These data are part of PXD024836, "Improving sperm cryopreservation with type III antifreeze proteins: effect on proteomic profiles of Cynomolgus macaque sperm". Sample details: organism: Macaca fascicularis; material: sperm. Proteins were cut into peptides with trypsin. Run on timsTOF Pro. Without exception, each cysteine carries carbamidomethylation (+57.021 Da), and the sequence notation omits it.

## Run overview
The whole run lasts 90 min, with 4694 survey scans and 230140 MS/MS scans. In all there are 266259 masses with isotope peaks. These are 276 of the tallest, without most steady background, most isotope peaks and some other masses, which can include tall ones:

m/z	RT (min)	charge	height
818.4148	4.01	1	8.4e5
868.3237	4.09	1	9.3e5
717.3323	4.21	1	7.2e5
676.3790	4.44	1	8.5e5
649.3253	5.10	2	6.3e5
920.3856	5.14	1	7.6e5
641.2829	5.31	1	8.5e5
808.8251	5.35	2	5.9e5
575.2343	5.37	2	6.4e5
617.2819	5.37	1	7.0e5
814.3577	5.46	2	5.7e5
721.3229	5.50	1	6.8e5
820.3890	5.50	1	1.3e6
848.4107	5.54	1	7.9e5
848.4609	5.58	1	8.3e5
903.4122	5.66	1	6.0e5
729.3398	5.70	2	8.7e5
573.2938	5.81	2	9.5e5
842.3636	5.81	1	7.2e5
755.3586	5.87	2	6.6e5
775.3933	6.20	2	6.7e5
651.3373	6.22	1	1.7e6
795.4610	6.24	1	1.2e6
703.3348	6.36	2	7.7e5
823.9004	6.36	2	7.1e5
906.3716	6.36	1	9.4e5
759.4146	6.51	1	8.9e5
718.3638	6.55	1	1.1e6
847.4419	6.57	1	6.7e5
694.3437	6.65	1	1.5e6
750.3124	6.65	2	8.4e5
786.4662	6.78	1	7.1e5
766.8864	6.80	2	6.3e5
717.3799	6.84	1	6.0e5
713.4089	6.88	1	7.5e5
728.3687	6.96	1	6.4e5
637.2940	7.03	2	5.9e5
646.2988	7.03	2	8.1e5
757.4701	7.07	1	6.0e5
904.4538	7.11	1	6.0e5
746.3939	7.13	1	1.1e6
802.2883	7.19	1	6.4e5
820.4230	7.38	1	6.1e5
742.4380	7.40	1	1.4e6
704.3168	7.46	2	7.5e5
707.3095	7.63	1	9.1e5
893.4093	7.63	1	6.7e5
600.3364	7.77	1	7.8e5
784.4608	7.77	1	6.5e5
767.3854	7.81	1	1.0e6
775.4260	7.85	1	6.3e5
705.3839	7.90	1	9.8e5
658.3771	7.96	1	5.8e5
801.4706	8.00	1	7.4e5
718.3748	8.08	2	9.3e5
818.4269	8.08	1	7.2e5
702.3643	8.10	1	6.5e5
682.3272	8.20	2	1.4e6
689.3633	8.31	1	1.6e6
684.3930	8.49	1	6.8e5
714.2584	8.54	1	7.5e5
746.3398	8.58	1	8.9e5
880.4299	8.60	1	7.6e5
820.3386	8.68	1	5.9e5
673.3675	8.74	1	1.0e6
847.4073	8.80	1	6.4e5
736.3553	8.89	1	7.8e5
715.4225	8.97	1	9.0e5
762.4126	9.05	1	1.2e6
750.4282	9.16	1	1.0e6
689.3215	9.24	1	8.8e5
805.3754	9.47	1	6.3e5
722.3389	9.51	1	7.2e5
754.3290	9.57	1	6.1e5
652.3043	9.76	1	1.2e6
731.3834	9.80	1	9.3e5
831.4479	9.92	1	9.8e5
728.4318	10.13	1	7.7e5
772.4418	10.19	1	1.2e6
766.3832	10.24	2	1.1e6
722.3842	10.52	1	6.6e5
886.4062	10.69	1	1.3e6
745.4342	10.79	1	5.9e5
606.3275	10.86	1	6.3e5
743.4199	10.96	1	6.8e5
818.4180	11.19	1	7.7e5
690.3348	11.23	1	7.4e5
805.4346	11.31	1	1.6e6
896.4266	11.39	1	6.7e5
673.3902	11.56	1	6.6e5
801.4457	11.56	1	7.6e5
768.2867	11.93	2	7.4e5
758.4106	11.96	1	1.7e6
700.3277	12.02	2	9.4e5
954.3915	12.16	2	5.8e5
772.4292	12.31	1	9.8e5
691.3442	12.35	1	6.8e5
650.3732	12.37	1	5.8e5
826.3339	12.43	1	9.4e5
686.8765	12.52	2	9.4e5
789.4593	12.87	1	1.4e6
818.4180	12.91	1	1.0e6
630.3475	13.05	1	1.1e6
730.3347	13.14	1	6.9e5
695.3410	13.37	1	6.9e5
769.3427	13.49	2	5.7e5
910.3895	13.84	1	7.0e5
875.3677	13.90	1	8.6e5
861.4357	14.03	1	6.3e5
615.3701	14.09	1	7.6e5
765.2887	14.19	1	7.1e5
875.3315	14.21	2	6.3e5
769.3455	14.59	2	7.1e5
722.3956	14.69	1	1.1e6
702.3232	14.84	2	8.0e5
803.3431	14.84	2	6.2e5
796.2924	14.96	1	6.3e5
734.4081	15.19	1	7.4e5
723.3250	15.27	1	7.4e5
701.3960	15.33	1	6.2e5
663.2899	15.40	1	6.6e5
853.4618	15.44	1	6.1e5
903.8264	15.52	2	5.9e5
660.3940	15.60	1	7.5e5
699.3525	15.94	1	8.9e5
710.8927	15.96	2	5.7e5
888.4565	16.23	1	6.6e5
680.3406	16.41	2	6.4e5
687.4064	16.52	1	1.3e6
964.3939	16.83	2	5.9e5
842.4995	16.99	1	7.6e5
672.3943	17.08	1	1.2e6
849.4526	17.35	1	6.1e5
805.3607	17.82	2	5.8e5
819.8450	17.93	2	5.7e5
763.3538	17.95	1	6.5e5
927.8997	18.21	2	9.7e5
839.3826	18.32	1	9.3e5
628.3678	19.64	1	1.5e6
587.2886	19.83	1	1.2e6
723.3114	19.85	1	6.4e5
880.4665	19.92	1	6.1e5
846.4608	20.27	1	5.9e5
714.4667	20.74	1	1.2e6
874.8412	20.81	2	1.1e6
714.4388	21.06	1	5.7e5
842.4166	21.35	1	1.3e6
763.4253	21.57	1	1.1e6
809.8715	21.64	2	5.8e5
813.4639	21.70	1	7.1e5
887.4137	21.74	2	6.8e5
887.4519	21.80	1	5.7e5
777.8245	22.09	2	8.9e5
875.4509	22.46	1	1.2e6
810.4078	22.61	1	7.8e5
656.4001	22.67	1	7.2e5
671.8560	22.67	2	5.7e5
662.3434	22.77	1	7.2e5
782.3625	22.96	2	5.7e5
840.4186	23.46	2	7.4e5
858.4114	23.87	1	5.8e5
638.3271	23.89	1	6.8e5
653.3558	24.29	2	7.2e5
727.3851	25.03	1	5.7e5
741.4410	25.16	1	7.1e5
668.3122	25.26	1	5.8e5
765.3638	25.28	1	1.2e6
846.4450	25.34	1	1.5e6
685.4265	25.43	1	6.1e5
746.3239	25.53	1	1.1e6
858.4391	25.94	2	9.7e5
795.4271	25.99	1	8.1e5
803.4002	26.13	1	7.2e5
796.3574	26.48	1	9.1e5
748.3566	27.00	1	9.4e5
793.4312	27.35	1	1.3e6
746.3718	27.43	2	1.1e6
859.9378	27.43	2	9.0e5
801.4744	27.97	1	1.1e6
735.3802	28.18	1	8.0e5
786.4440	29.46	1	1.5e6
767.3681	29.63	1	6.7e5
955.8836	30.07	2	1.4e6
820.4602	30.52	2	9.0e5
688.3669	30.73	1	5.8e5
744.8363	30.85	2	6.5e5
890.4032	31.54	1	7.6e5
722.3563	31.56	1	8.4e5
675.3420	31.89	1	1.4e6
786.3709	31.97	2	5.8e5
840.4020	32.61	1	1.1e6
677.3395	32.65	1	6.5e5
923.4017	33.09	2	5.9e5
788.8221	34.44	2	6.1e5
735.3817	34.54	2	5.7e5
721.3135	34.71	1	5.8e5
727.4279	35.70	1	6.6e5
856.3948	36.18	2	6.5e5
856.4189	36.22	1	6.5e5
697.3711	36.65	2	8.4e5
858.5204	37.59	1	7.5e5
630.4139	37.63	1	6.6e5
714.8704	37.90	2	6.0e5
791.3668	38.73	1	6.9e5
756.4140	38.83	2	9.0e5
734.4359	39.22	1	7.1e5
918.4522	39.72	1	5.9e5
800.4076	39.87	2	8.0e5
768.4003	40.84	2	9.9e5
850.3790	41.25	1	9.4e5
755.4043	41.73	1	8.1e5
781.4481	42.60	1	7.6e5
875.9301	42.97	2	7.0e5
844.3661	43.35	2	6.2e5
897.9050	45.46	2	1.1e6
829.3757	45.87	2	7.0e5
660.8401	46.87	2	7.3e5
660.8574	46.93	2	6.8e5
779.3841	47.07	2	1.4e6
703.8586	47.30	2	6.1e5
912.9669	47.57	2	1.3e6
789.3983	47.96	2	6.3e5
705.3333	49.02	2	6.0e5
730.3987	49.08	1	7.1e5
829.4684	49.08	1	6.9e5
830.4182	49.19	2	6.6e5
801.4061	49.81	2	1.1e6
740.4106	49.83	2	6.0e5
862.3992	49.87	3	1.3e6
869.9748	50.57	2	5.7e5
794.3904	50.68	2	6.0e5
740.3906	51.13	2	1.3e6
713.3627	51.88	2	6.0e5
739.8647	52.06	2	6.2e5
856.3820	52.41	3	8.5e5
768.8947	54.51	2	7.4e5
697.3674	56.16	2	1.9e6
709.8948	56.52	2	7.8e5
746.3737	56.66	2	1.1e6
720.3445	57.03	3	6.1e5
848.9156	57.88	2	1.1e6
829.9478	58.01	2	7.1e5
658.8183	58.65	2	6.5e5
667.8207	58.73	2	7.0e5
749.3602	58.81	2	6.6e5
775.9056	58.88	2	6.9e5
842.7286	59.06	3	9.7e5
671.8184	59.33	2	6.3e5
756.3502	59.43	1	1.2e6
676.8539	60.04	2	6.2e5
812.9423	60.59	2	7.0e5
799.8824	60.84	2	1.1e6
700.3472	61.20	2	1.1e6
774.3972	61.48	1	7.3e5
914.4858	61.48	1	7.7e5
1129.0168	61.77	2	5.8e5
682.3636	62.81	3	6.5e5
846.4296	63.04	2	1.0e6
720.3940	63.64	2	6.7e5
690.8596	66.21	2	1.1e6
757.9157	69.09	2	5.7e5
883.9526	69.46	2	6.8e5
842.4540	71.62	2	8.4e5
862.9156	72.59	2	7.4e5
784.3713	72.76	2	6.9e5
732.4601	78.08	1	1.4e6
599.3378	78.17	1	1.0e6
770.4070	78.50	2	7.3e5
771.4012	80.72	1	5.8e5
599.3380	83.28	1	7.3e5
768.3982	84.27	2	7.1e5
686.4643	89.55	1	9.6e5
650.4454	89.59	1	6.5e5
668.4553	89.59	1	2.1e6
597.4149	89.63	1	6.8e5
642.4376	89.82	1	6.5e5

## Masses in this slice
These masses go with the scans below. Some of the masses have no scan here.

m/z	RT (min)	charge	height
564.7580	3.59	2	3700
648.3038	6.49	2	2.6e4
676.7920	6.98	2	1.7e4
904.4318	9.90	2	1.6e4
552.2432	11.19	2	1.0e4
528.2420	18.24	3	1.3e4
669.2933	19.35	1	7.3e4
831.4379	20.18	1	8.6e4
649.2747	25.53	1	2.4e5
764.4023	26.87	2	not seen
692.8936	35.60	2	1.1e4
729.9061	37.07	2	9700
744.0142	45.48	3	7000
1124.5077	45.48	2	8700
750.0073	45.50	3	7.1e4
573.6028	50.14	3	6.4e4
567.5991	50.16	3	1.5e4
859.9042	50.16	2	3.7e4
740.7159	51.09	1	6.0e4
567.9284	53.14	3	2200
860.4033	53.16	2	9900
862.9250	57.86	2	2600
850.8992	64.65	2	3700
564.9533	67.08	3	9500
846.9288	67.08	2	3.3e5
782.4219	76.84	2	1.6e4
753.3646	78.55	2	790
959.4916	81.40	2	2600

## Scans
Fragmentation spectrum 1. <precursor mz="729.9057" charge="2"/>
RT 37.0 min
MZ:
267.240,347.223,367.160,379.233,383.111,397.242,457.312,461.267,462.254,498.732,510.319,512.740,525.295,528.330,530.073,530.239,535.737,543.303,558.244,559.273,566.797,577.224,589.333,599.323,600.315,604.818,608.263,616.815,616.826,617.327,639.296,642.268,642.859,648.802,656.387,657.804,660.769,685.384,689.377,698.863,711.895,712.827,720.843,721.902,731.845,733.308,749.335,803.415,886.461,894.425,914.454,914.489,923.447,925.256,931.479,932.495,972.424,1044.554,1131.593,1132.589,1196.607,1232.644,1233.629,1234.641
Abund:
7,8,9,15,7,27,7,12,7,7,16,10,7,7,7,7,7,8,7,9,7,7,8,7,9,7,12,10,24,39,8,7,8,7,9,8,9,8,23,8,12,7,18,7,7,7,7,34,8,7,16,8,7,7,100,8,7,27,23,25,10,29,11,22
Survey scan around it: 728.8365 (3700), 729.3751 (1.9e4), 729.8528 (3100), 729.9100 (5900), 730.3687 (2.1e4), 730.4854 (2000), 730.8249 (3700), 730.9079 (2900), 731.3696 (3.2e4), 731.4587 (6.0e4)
First choice: LITSLQNDINTVK, secure, 99%
Fragment matches:
- 931.479: y8
- 803.415: y7
- 1232.644: y11
- 397.242: b4-H2O
- 1044.554: y9
- 1132.589: y10 isotope
- 616.826: y11(2+)
- 1131.593: y10
- 689.377: y6
- 914.454: y8-NH3
- 510.319: b5-H2O
- 461.267: y4
- 1196.607: b11-NH3
- 656.387: b6
- 347.223: y3
- 528.330: b5

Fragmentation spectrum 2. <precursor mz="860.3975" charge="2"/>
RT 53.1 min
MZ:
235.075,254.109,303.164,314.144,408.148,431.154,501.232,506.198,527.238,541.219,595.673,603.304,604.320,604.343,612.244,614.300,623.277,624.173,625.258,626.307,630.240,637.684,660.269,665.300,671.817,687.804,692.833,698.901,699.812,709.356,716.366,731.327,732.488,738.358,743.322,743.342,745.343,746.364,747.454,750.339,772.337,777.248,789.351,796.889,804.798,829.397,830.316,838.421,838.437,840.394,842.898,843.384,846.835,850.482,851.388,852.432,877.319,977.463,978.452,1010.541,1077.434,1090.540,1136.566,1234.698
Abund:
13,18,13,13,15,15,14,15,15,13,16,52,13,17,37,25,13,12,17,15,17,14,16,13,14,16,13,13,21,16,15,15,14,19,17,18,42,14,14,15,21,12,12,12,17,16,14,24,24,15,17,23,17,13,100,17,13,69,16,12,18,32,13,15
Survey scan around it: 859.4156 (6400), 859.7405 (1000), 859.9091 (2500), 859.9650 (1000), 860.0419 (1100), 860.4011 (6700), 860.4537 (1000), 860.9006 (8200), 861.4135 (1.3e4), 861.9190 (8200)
First choice: ETFN(deam)HLTSWLEDAR, favoured, 75%
Fragment matches:
- 851.388: prec-H2O(2+)
- 977.463: y8
- 603.304: y5
- 745.343: y12(2+)
- 612.244: b5-H2O
- 1090.540: y9
- 614.300: y10(2+)
- 743.342: b6
- 630.240: b5
- 671.817: y11(2+)

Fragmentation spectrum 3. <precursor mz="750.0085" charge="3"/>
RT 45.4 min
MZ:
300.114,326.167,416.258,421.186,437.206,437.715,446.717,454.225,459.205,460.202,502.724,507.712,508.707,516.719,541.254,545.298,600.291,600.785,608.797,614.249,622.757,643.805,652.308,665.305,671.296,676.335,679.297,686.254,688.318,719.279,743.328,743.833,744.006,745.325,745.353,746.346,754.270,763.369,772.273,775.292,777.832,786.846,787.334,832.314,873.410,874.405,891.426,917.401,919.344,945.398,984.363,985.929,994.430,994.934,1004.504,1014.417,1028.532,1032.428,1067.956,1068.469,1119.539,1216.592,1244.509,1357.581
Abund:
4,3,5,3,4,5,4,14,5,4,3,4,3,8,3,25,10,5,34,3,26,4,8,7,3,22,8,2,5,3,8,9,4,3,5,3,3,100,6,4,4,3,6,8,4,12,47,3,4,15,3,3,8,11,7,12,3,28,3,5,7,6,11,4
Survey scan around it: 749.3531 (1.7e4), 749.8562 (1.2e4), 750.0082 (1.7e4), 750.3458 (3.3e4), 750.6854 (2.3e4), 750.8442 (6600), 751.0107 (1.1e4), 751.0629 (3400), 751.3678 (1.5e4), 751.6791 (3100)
First choice: IFCCHGGLSPDLQSMEQIR, secure, 99%
Fragment matches:
- 763.369: y6
- 891.426: y7
- 608.797: y10(2+)
- 1032.428: b9
- 622.757: b11(2+)
- 545.298: y4
- 676.335: y5
- 945.398: b8
- 454.225: PDLQ internal
- 1014.417: b9-H2O
- 874.405: y7-NH3
- 994.934: y17(2+) isotope
- 1244.509: b11
- 600.291: y10-NH3(2+)
- 743.833: b13(2+) isotope
- 832.314: b7
- 516.719: b9(2+)
- 743.328: b13(2+)
- 994.430: y17(2+)
- 679.297: b12(2+)
- 652.308: y11(2+)
- 1119.539: y9
- 1004.504: y8
- 1216.592: y10
- 745.353: y6-H2O
- 416.258: y3
- 643.805: y11-NH3(2+)
- 873.410: y7-H2O
- 1357.581: b12
- 775.292: b6
- 744.006: prec-H2O(3+)
- 507.712: b9-H2O(2+)
- 300.114: SPD internal
- 437.206: y7-H2O(2+)
- 777.832: b14-H2O(2+)
- 1067.956: y18(2+)
- 917.401: a8
- 541.254: PDLQS internal
- 786.846: b14(2+)
- 421.186: b3
- 985.929: y17-NH3(2+)
- 326.167: PDL internal
- 746.346: y6-NH3

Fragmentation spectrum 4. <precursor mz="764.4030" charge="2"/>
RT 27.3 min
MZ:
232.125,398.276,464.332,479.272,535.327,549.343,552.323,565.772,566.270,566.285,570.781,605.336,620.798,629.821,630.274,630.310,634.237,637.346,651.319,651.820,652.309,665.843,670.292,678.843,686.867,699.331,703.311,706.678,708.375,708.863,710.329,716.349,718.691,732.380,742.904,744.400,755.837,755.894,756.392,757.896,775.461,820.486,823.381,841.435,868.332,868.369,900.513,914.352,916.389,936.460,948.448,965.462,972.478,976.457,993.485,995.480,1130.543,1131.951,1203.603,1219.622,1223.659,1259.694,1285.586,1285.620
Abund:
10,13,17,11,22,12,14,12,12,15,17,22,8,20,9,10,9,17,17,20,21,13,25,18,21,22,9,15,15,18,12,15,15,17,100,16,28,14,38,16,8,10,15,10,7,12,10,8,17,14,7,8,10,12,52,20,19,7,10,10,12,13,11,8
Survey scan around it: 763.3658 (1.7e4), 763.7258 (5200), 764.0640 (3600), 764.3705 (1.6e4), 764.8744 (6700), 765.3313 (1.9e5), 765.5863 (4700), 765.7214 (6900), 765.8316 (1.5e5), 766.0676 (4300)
First choice: ILK(carb)HGINCFINR, outside chance, 30%; (carb)-ILKHGINCFINR, outside chance, 5%
Fragment matches under the best match:
- 993.485: y8
- 535.327: b4
- 651.820: y10(2+) isotope
- 1130.543: y9
- 651.319: y10(2+)
- 823.381: y6
- 755.894: prec-NH3(2+)
- 936.460: y7
- 398.276: b3
- 566.270: y9(2+) isotope
- 565.772: y9(2+)
- 976.457: y8-NH3

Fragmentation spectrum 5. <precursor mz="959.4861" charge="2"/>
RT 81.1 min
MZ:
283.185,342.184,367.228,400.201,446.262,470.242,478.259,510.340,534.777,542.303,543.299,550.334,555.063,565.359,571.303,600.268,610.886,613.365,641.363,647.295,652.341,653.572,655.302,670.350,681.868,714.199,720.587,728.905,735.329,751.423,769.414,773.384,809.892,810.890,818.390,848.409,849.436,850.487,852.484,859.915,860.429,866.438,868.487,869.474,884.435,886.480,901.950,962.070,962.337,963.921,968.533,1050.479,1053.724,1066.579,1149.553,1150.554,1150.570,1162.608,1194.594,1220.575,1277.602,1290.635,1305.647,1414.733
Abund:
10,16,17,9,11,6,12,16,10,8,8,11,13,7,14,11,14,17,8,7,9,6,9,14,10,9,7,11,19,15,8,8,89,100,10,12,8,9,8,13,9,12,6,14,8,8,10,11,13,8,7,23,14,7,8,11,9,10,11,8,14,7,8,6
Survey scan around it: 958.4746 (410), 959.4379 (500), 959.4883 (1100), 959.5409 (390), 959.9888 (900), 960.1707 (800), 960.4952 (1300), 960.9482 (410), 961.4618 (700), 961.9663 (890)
First choice: VTVPLMGAVSDLCEALSR, probable, 90%
Fragment matches:
- 809.892: y15(2+)
- 1050.479: y9
- 613.365: a6
- 342.184: PLM internal
- 1277.602: y12
- 1150.554: y10 isotope
- 641.363: b6
- 1149.553: y10
- 769.414: b8
- 1220.575: y11
- 868.487: b9
- 470.242: PLMGA internal

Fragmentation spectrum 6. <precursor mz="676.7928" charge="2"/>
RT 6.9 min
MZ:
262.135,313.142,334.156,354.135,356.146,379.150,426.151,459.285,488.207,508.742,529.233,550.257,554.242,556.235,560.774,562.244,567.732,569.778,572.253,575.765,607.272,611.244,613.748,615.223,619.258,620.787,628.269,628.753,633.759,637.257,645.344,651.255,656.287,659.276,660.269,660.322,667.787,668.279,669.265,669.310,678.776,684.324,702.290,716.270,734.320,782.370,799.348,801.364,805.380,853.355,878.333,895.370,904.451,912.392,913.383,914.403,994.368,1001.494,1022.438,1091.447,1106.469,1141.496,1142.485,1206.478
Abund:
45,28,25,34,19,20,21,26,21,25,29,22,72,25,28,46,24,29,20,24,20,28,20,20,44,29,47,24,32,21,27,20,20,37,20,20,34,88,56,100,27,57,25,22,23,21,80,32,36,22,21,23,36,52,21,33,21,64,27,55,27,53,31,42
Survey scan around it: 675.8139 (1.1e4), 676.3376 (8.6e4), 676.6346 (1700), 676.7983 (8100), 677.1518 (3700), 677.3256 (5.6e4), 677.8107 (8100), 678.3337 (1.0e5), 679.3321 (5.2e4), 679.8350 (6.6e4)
First choice: PNTQDKDYEDK, secure, 99%
Fragment matches:
- 668.279: prec-NH3(2+)
- 799.348: b7
- 554.242: y4
- 684.324: b6
- 669.265: y5
- 1091.447: b9
- 1141.496: y9
- 912.392: y7
- 628.269: y10(2+)
- 562.244: y9-H2O(2+)
- 262.135: y2
- 619.258: y10-H2O(2+)
- 1206.478: b10
- 667.787: prec-H2O(2+)
- 313.142: b3
- 1022.438: y8-H2O
- 556.235: b5
- 334.156: b6-NH3(2+)
- 895.370: y7-NH3
- 651.255: y5-H2O

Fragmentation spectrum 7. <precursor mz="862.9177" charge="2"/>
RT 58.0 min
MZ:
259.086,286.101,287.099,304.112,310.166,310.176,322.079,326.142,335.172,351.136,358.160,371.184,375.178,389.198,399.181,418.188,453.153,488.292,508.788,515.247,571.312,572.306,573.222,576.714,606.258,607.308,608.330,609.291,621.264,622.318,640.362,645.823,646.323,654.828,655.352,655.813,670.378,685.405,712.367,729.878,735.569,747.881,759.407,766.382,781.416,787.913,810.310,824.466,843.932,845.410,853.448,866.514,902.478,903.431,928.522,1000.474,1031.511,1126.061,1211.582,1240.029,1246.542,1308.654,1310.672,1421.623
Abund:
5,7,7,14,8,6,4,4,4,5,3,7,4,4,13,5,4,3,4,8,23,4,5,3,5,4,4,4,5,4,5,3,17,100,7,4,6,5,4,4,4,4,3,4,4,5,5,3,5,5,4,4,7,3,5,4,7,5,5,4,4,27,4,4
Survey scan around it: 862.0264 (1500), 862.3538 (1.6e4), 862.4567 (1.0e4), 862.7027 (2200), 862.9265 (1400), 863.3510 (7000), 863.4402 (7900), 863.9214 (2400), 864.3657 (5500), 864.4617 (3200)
First choice: not identified

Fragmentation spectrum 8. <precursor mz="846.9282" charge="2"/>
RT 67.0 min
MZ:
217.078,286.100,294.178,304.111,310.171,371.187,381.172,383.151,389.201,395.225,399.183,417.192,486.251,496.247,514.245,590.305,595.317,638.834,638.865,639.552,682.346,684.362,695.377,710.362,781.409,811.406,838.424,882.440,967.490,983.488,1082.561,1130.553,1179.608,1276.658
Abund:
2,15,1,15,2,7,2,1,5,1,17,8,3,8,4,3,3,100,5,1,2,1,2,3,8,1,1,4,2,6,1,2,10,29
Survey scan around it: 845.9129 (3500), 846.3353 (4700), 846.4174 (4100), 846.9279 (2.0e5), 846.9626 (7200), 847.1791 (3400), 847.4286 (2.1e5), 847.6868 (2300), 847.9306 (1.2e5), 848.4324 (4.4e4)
First choice: SESLPPVTTWVWYK, secure, 99%
Fragment matches:
- 638.834: y10(2+)
- 1276.658: y10
- 399.183: b4-H2O
- 286.100: b3-H2O
- 304.111: b3
- 1179.608: y9
- 496.247: y3
- 417.192: b4
- 983.488: y7
- 389.201: a4
- 514.245: b5
- 882.440: y6
- 590.305: y9(2+)
- 710.362: b7
- 486.251: a5
- 595.317: y4
- 682.346: PPVTTW internal
- 695.377: y11(2+)
- 217.078: b2
- 310.171: y2
- 811.406: b8
- 395.225: SLPP internal
- 838.424: prec-NH3(2+)
- 684.362: PVTTWV internal
- 294.178: PPV internal
- 1082.561: y8

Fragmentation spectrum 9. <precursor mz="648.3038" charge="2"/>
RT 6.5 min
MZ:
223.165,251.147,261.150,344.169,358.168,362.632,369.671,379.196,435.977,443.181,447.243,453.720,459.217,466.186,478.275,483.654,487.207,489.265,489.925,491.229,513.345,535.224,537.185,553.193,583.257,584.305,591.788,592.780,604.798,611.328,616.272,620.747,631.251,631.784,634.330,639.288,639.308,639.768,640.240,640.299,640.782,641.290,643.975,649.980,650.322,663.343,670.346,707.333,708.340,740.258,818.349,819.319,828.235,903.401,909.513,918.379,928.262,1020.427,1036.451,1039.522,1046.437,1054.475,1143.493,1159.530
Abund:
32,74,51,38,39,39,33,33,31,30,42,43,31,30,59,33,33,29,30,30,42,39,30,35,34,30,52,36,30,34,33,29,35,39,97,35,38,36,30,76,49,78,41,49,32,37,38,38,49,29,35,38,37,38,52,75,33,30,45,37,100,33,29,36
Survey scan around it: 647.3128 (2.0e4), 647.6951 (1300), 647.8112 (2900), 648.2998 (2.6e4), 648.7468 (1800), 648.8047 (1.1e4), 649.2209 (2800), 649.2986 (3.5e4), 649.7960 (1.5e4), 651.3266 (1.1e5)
First choice: unidentified

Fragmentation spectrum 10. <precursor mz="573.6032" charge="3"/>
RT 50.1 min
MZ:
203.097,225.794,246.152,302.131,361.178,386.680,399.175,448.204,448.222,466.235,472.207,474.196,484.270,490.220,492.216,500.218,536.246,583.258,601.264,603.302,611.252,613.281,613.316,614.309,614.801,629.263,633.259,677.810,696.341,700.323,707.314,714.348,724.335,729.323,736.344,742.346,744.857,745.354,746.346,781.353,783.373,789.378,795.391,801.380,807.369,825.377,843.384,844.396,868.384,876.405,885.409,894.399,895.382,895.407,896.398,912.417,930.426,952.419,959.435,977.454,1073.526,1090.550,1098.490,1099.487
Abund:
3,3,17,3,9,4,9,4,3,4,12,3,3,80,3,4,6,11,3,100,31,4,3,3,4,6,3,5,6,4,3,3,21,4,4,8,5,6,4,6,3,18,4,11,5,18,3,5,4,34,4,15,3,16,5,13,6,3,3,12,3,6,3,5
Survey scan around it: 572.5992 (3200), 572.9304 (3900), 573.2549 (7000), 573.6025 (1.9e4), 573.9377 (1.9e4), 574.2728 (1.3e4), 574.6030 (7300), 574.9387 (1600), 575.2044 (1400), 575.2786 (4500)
First choice: ETFNHLTSWLEDAR, secure, 99%
Fragment matches:
- 603.302: y5
- 490.220: y4
- 876.405: y7
- 611.252: b5-H2O
- 724.335: b6-H2O
- 825.377: b7-H2O
- 789.378: y6
- 246.152: y2
- 912.417: b8-H2O
- 472.207: y4-H2O
- 977.454: y8
- 361.178: y3
- 399.175: FNH internal
- 742.346: b6
- 629.263: b5
- 1090.550: y9
- 930.426: b8
- 745.354: y12(2+) isotope
- 744.857: y12(2+)
- 1099.487: b9-NH3
- 466.235: NHLT internal
- 386.680: y6-NH3(2+)
- 736.344: y12-NH3(2+)
- 500.218: TFNH internal
- 795.391: y13(2+)
- 1098.490: b9-H2O
- 474.196: b4-H2O
- 203.097: a2
- 843.384: b7
- 492.216: b4
- 601.264: a5
- 614.309: y10(2+)
- 959.435: y8-H2O
- 714.348: a6
- 1073.526: y9-NH3

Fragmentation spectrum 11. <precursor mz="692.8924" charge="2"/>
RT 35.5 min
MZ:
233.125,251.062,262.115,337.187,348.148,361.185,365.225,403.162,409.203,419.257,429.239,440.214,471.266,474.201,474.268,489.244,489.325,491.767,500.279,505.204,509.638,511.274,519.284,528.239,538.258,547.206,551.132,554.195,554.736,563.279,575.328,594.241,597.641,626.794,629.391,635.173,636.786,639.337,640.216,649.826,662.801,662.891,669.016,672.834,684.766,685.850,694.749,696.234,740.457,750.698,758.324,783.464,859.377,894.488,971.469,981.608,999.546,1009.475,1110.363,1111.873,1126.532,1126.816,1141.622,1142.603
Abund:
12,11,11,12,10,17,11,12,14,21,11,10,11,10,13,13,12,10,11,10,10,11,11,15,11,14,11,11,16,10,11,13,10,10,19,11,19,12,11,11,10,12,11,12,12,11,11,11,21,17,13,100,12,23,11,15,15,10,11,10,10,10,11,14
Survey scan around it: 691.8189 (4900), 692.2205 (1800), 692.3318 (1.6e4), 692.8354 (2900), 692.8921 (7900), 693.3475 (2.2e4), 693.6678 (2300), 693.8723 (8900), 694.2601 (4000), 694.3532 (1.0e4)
First choice: FNVIQPGPIK(carb)TK, favoured, 80%; FNVIQPGPIKTK(carb), outside chance, 5%
Fragment matches under the best match:
- 783.464: y7
- 894.488: y8-NH3
- 419.257: y3
- 629.391: y5
- 361.185: b3
- 474.268: b4
- 262.115: b2

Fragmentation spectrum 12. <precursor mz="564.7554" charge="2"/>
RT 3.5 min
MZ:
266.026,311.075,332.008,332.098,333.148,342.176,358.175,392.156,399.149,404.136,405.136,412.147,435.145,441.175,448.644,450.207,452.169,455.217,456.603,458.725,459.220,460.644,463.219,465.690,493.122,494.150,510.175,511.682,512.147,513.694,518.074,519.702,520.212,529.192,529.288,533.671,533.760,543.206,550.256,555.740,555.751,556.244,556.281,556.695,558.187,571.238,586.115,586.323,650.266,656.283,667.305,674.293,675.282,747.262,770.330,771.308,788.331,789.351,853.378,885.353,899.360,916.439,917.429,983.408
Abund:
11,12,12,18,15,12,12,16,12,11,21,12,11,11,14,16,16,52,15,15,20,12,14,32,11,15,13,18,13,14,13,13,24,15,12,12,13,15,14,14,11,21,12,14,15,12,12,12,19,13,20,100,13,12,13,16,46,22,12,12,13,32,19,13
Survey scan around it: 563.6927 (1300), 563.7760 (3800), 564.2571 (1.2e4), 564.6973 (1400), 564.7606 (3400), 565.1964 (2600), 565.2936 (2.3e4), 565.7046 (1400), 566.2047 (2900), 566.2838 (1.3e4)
First choice: PDKNPDEGEK, secure, 98%
Fragment matches:
- 674.293: y6
- 455.217: b4
- 788.331: y7
- 916.439: y8
- 556.244: prec-NH3(2+)
- 667.305: b6
- 650.266: b6-NH3
- 450.207: y8-NH3(2+)
- 771.308: y7-NH3
- 458.725: y8(2+)
- 656.283: y6-H2O
- 770.330: y7-H2O
- 399.149: PDEG internal
- 853.378: b8
- 358.175: DKN internal
- 555.751: prec-H2O(2+)

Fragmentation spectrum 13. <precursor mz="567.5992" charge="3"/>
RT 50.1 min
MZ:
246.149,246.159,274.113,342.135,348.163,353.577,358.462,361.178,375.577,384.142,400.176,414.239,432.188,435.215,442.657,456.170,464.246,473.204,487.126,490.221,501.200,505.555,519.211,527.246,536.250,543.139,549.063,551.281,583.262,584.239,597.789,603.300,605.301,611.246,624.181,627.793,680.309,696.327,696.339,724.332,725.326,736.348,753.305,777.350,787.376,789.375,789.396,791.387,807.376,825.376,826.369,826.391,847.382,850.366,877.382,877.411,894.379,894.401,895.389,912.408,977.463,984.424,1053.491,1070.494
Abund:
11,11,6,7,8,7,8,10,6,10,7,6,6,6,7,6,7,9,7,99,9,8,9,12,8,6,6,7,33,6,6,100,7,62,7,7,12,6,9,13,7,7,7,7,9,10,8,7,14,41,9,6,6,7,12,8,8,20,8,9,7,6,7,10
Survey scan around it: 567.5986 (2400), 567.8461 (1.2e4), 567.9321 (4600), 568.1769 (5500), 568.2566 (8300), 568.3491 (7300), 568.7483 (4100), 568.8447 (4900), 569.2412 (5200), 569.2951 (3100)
Against scan 10, the neutral mass is about 18.01 Da lighter. Recurring here: scan 10's y2, y3, y4, y5, y6 and y8. Moved by the same mass: that scan's b5 to 611.246, b6 to 724.332, b7 to 825.376, b8 to 912.408.
First choice: (pyro)-ETFNHLTSWLEDAR, uncertain, 55%
Fragment matches:
- 603.300: y5
- 490.221: y4
- 611.246: b5
- 825.376: b7
- 894.401: b8-H2O
- 807.376: b7-H2O
- 724.332: b6
- 246.159: y2
- 361.178: y3
- 696.339: a6
- 912.408: b8
- 789.396: y6
- 895.389: b8-NH3
- 736.348: y12-NH3(2+)
- 605.301: y10-H2O(2+)
- 977.463: y8
- 342.135: b3-H2O
- 274.113: SW internal

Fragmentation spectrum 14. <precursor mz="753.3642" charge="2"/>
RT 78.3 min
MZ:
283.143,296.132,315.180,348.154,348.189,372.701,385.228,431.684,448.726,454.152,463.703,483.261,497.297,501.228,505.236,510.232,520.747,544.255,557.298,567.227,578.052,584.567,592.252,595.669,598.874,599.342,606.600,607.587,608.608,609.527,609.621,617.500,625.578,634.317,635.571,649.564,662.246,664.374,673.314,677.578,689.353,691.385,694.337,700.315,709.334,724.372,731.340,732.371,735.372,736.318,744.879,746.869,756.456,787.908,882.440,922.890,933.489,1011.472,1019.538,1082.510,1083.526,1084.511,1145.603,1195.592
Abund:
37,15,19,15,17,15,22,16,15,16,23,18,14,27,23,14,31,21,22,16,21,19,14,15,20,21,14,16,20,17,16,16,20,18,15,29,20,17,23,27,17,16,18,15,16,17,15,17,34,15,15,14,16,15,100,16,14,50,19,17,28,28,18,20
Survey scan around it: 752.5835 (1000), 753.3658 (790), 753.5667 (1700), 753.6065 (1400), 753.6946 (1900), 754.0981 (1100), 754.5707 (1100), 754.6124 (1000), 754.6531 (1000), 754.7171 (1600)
First choice: FYLAEFFVNEAR, probable, 90%
Fragment matches:
- 882.440: y7
- 1011.472: y8
- 283.143: a2
- 735.372: y6
- 1195.592: y10
- 1082.510: y9

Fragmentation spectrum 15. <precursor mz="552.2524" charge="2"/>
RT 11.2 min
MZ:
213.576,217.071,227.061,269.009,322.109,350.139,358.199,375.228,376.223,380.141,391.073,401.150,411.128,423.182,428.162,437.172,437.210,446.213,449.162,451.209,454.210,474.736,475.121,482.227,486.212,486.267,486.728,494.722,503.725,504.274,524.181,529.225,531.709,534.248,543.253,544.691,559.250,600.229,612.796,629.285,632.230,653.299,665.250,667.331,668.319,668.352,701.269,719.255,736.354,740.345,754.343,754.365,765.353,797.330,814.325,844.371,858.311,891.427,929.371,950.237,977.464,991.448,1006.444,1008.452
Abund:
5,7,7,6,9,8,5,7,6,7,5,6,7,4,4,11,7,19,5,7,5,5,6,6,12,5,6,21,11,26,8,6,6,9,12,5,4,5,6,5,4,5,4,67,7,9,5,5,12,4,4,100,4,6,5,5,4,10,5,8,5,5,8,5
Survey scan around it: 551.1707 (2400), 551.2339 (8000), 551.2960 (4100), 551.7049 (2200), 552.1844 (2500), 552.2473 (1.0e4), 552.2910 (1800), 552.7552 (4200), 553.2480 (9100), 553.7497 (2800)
First choice: PDHSYESLR, secure, 99%
Fragment matches:
- 754.365: y6
- 667.331: y5
- 504.274: y4
- 494.722: y8-H2O(2+)
- 446.213: y7(2+)
- 543.253: prec-H2O(2+)
- 736.354: y6-H2O
- 503.725: y8(2+)
- 437.172: b4
- 891.427: y7
- 350.139: b3
- 1006.444: y8
- 437.210: y7-H2O(2+)
- 375.228: y3
- 380.141: SYE internal
- 358.199: y3-NH3
- 486.267: y4-H2O
- 929.371: b8
- 600.229: b5

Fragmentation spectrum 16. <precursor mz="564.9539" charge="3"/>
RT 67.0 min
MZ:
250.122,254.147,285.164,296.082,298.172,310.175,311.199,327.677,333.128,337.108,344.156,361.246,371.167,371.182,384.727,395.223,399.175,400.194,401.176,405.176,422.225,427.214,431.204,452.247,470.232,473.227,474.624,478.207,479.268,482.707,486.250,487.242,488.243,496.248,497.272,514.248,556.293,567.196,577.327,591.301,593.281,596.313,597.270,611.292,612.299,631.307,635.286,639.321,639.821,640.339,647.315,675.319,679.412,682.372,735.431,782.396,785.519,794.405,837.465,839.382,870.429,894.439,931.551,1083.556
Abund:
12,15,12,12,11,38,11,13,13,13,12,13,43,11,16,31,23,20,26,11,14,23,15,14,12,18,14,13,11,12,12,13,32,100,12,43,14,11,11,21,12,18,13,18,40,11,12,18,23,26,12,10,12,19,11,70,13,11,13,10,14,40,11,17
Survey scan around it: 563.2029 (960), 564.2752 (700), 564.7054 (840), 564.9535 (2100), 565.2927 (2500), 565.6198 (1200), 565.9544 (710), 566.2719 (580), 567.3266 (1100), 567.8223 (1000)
Same neutral mass as scan 8, at another charge and at about the same time. The peaks in common include scan 8's b5, y2 and y3.
First choice: SESLPPVTTWVWYK, probable, 90%
Fragment matches:
- 496.248: y3
- 514.248: b5
- 310.175: y2
- 611.292: b6
- 794.405: y13-H2O(2+)

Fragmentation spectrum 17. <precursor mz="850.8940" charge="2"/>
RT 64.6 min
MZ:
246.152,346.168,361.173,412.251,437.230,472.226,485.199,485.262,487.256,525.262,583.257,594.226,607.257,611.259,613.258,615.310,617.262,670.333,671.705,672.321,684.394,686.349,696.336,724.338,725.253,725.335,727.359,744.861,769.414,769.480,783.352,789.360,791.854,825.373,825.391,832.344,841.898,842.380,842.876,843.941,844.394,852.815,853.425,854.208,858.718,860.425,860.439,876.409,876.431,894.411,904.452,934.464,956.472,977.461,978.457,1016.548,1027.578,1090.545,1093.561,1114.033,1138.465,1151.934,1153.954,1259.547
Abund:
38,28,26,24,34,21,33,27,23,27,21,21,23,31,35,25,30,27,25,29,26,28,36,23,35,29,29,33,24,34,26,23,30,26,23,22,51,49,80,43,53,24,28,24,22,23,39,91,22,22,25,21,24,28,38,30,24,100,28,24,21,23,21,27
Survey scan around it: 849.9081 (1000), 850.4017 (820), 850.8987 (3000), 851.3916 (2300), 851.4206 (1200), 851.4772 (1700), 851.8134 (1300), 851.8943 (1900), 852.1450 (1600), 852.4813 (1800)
First choice: no confident match

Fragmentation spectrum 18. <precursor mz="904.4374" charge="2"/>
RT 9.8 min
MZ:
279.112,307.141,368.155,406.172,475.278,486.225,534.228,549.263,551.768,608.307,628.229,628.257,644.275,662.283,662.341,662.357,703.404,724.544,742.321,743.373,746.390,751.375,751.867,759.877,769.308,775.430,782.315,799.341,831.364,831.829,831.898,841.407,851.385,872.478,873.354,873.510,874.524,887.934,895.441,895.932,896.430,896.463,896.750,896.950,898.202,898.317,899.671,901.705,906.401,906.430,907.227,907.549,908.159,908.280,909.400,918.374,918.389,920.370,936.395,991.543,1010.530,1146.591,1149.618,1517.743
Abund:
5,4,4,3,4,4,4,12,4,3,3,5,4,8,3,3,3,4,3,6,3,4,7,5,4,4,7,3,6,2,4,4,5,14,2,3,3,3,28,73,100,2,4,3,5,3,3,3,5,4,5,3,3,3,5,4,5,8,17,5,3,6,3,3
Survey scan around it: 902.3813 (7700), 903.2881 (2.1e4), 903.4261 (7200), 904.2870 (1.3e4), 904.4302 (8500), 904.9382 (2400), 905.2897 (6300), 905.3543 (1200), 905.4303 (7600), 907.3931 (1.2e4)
First choice: QYNQQHHPLLLECK, secure, 99%
Fragment matches:
- 896.430: prec-NH3(2+) isotope
- 895.932: prec-NH3(2+)
- 895.441: prec-H2O(2+)
- 936.395: b7
- 872.478: y7
- 549.263: y4
- 662.283: b5
- 782.315: b6-NH3
- 1146.591: y9
- 918.389: b7-H2O
- 991.543: y8-H2O
- 751.375: b12(2+)
- 831.898: y13-NH3(2+)
- 644.275: b5-H2O
- 307.141: y2
- 534.228: b4
- 775.430: y6
- 799.341: b6
- 406.172: b3
- 662.357: y5

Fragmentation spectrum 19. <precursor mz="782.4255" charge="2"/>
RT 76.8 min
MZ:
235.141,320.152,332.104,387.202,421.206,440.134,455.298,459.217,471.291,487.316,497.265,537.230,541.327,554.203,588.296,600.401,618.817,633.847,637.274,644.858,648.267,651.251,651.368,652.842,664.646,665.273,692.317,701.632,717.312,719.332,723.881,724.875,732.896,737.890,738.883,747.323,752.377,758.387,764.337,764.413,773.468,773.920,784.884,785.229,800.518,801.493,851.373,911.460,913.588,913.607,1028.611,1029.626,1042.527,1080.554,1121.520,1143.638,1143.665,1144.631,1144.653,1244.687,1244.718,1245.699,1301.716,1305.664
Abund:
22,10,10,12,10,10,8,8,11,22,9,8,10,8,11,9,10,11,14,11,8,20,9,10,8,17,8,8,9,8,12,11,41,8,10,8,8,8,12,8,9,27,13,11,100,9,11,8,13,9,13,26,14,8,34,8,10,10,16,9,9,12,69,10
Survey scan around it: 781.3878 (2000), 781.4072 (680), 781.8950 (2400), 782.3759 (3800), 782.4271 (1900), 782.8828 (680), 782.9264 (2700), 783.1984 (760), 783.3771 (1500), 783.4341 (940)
First choice: VYGTDDISLLNLLK, secure, 99%
Fragment matches:
- 800.518: y7
- 1301.716: y12
- 732.896: y13(2+)
- 773.920: prec-NH3(2+)
- 487.316: y4
- 235.141: a2
- 651.251: b6
- 1028.611: y9
- 723.881: y13-H2O(2+)
- 764.337: b7
- 851.373: b8
- 332.104: TDD internal
- 320.152: b3
- 1143.665: y10
- 421.206: b4
- 600.401: y5
- 913.607: y8
- 1244.718: y11
- 651.368: y12(2+)

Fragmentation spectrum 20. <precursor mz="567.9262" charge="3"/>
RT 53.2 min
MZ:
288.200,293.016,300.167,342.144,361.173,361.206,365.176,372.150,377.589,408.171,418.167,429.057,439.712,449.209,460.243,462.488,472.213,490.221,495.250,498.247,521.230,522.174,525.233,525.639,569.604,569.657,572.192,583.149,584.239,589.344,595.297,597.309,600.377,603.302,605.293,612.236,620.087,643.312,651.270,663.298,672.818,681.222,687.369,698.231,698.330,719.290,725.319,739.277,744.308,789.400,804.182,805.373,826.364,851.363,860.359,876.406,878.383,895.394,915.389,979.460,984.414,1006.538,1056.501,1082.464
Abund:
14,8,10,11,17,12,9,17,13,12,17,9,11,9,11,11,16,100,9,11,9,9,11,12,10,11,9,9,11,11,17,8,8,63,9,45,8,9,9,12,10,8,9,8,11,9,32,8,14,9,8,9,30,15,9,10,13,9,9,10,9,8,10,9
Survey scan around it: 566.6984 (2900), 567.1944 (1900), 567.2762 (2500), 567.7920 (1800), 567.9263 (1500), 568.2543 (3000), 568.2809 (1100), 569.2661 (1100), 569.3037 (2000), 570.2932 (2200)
First choice: ETFN(-nh3)HLTSWLEDAR, outside chance, 35%
Fragment matches:
- 490.221: y4
- 603.302: y5
- 612.236: b5
- 725.319: b6
- 826.364: b7
- 472.213: y4-H2O
- 584.239: a5
- 876.406: y7
- 449.209: N(-nh3)HLT internal
- 895.394: b8-H2O
- 605.293: y10-H2O(2+)

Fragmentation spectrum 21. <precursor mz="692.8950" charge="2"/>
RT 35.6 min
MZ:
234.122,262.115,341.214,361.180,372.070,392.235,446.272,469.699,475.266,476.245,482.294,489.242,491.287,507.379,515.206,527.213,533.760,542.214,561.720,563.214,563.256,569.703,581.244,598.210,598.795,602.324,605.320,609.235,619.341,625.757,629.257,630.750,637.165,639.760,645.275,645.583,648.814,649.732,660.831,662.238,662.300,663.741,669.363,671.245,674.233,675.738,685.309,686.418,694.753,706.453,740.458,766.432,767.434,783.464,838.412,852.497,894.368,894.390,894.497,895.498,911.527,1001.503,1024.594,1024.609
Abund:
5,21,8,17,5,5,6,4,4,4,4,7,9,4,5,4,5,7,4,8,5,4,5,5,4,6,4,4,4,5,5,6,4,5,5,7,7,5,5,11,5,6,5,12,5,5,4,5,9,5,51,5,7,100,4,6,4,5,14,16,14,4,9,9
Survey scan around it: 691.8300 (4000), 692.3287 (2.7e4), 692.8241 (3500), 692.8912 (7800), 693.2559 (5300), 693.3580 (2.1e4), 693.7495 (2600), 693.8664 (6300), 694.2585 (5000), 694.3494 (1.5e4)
First choice: FNVIQPGPIK(carb)TK, outside chance, 35%
Fragment matches:
- 783.464: y7
- 262.115: b2
- 361.180: b3
- 895.498: y8-NH3 isotope
- 894.497: y8-NH3
- 911.527: y8
- 1024.609: y9
- 341.214: VIQ internal
- 602.324: b5
- 234.122: a2
- 392.235: y7(2+)
- 686.418: y6
- 766.432: y7-NH3

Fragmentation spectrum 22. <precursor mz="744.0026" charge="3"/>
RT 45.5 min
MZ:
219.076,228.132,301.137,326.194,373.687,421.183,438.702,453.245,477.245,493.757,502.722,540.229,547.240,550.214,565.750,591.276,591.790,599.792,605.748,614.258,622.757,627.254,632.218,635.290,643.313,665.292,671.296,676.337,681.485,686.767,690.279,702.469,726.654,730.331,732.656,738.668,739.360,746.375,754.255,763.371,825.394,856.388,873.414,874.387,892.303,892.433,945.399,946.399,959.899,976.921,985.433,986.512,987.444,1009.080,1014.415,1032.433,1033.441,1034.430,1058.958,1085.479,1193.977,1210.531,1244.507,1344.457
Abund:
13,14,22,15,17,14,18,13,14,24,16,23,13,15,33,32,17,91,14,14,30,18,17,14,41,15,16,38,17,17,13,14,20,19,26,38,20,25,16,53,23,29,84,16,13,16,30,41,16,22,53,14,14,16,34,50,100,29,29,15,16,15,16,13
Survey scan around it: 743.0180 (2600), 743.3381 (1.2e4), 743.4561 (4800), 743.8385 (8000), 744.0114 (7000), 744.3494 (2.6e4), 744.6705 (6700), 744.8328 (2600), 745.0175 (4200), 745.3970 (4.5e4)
First choice: no reliable match

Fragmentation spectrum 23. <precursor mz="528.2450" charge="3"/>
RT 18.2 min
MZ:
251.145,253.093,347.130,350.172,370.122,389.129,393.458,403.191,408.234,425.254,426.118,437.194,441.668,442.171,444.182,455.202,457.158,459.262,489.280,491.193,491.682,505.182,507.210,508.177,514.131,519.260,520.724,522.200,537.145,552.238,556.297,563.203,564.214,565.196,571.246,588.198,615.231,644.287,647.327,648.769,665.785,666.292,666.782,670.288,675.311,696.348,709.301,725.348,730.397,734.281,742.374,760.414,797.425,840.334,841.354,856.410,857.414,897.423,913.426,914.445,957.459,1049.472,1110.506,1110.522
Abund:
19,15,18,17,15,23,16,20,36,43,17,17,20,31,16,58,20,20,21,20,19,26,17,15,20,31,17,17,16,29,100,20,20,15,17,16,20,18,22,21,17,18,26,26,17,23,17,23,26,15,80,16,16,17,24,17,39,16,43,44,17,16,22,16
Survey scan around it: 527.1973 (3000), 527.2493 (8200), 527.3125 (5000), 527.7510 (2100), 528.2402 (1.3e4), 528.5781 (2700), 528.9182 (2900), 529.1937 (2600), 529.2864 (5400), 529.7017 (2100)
First choice: HVMSNTGNWMHIR, secure, 99%
Fragment matches:
- 556.297: y4
- 742.374: y5
- 455.202: b4
- 425.254: y3
- 913.426: y7
- 408.234: y3-NH3
- 670.288: b6
- 841.354: b8
- 725.348: y5-NH3
- 437.194: b4-H2O
- 856.410: y6
- 709.301: b7-H2O
- 1110.522: y9-H2O

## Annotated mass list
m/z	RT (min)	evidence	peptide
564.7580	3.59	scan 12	PDKNPDEGEK
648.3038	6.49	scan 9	no label
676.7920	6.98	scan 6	PNTQDKDYEDK
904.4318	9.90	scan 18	QYNQQHHPLLLECK
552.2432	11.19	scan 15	PDHSYESLR
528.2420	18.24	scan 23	HVMSNTGNWMHIR
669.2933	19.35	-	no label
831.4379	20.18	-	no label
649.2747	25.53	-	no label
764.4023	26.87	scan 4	ILK(carb)HGINCFINR (only a guess)
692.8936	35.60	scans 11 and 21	FNVIQPGPIK(carb)TK (site uncertain)
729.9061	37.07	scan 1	LITSLQNDINTVK
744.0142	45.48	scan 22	no label
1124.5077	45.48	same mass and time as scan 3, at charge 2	IFCCHGGLSPDLQSMEQIR
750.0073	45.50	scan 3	IFCCHGGLSPDLQSMEQIR
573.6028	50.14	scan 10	ETFNHLTSWLEDAR
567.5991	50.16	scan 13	(pyro)-ETFNHLTSWLEDAR (uncertain)
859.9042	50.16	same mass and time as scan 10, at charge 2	ETFNHLTSWLEDAR
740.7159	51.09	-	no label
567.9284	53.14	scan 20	ETFN(-nh3)HLTSWLEDAR (only a guess)
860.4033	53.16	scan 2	ETFN(deam)HLTSWLEDAR (uncertain)
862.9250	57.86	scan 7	no label
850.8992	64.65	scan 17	no label
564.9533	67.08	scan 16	SESLPPVTTWVWYK
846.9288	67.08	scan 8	SESLPPVTTWVWYK
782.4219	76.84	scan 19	VYGTDDISLLNLLK
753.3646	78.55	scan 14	FYLAEFFVNEAR
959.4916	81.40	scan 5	VTVPLMGAVSDLCEALSR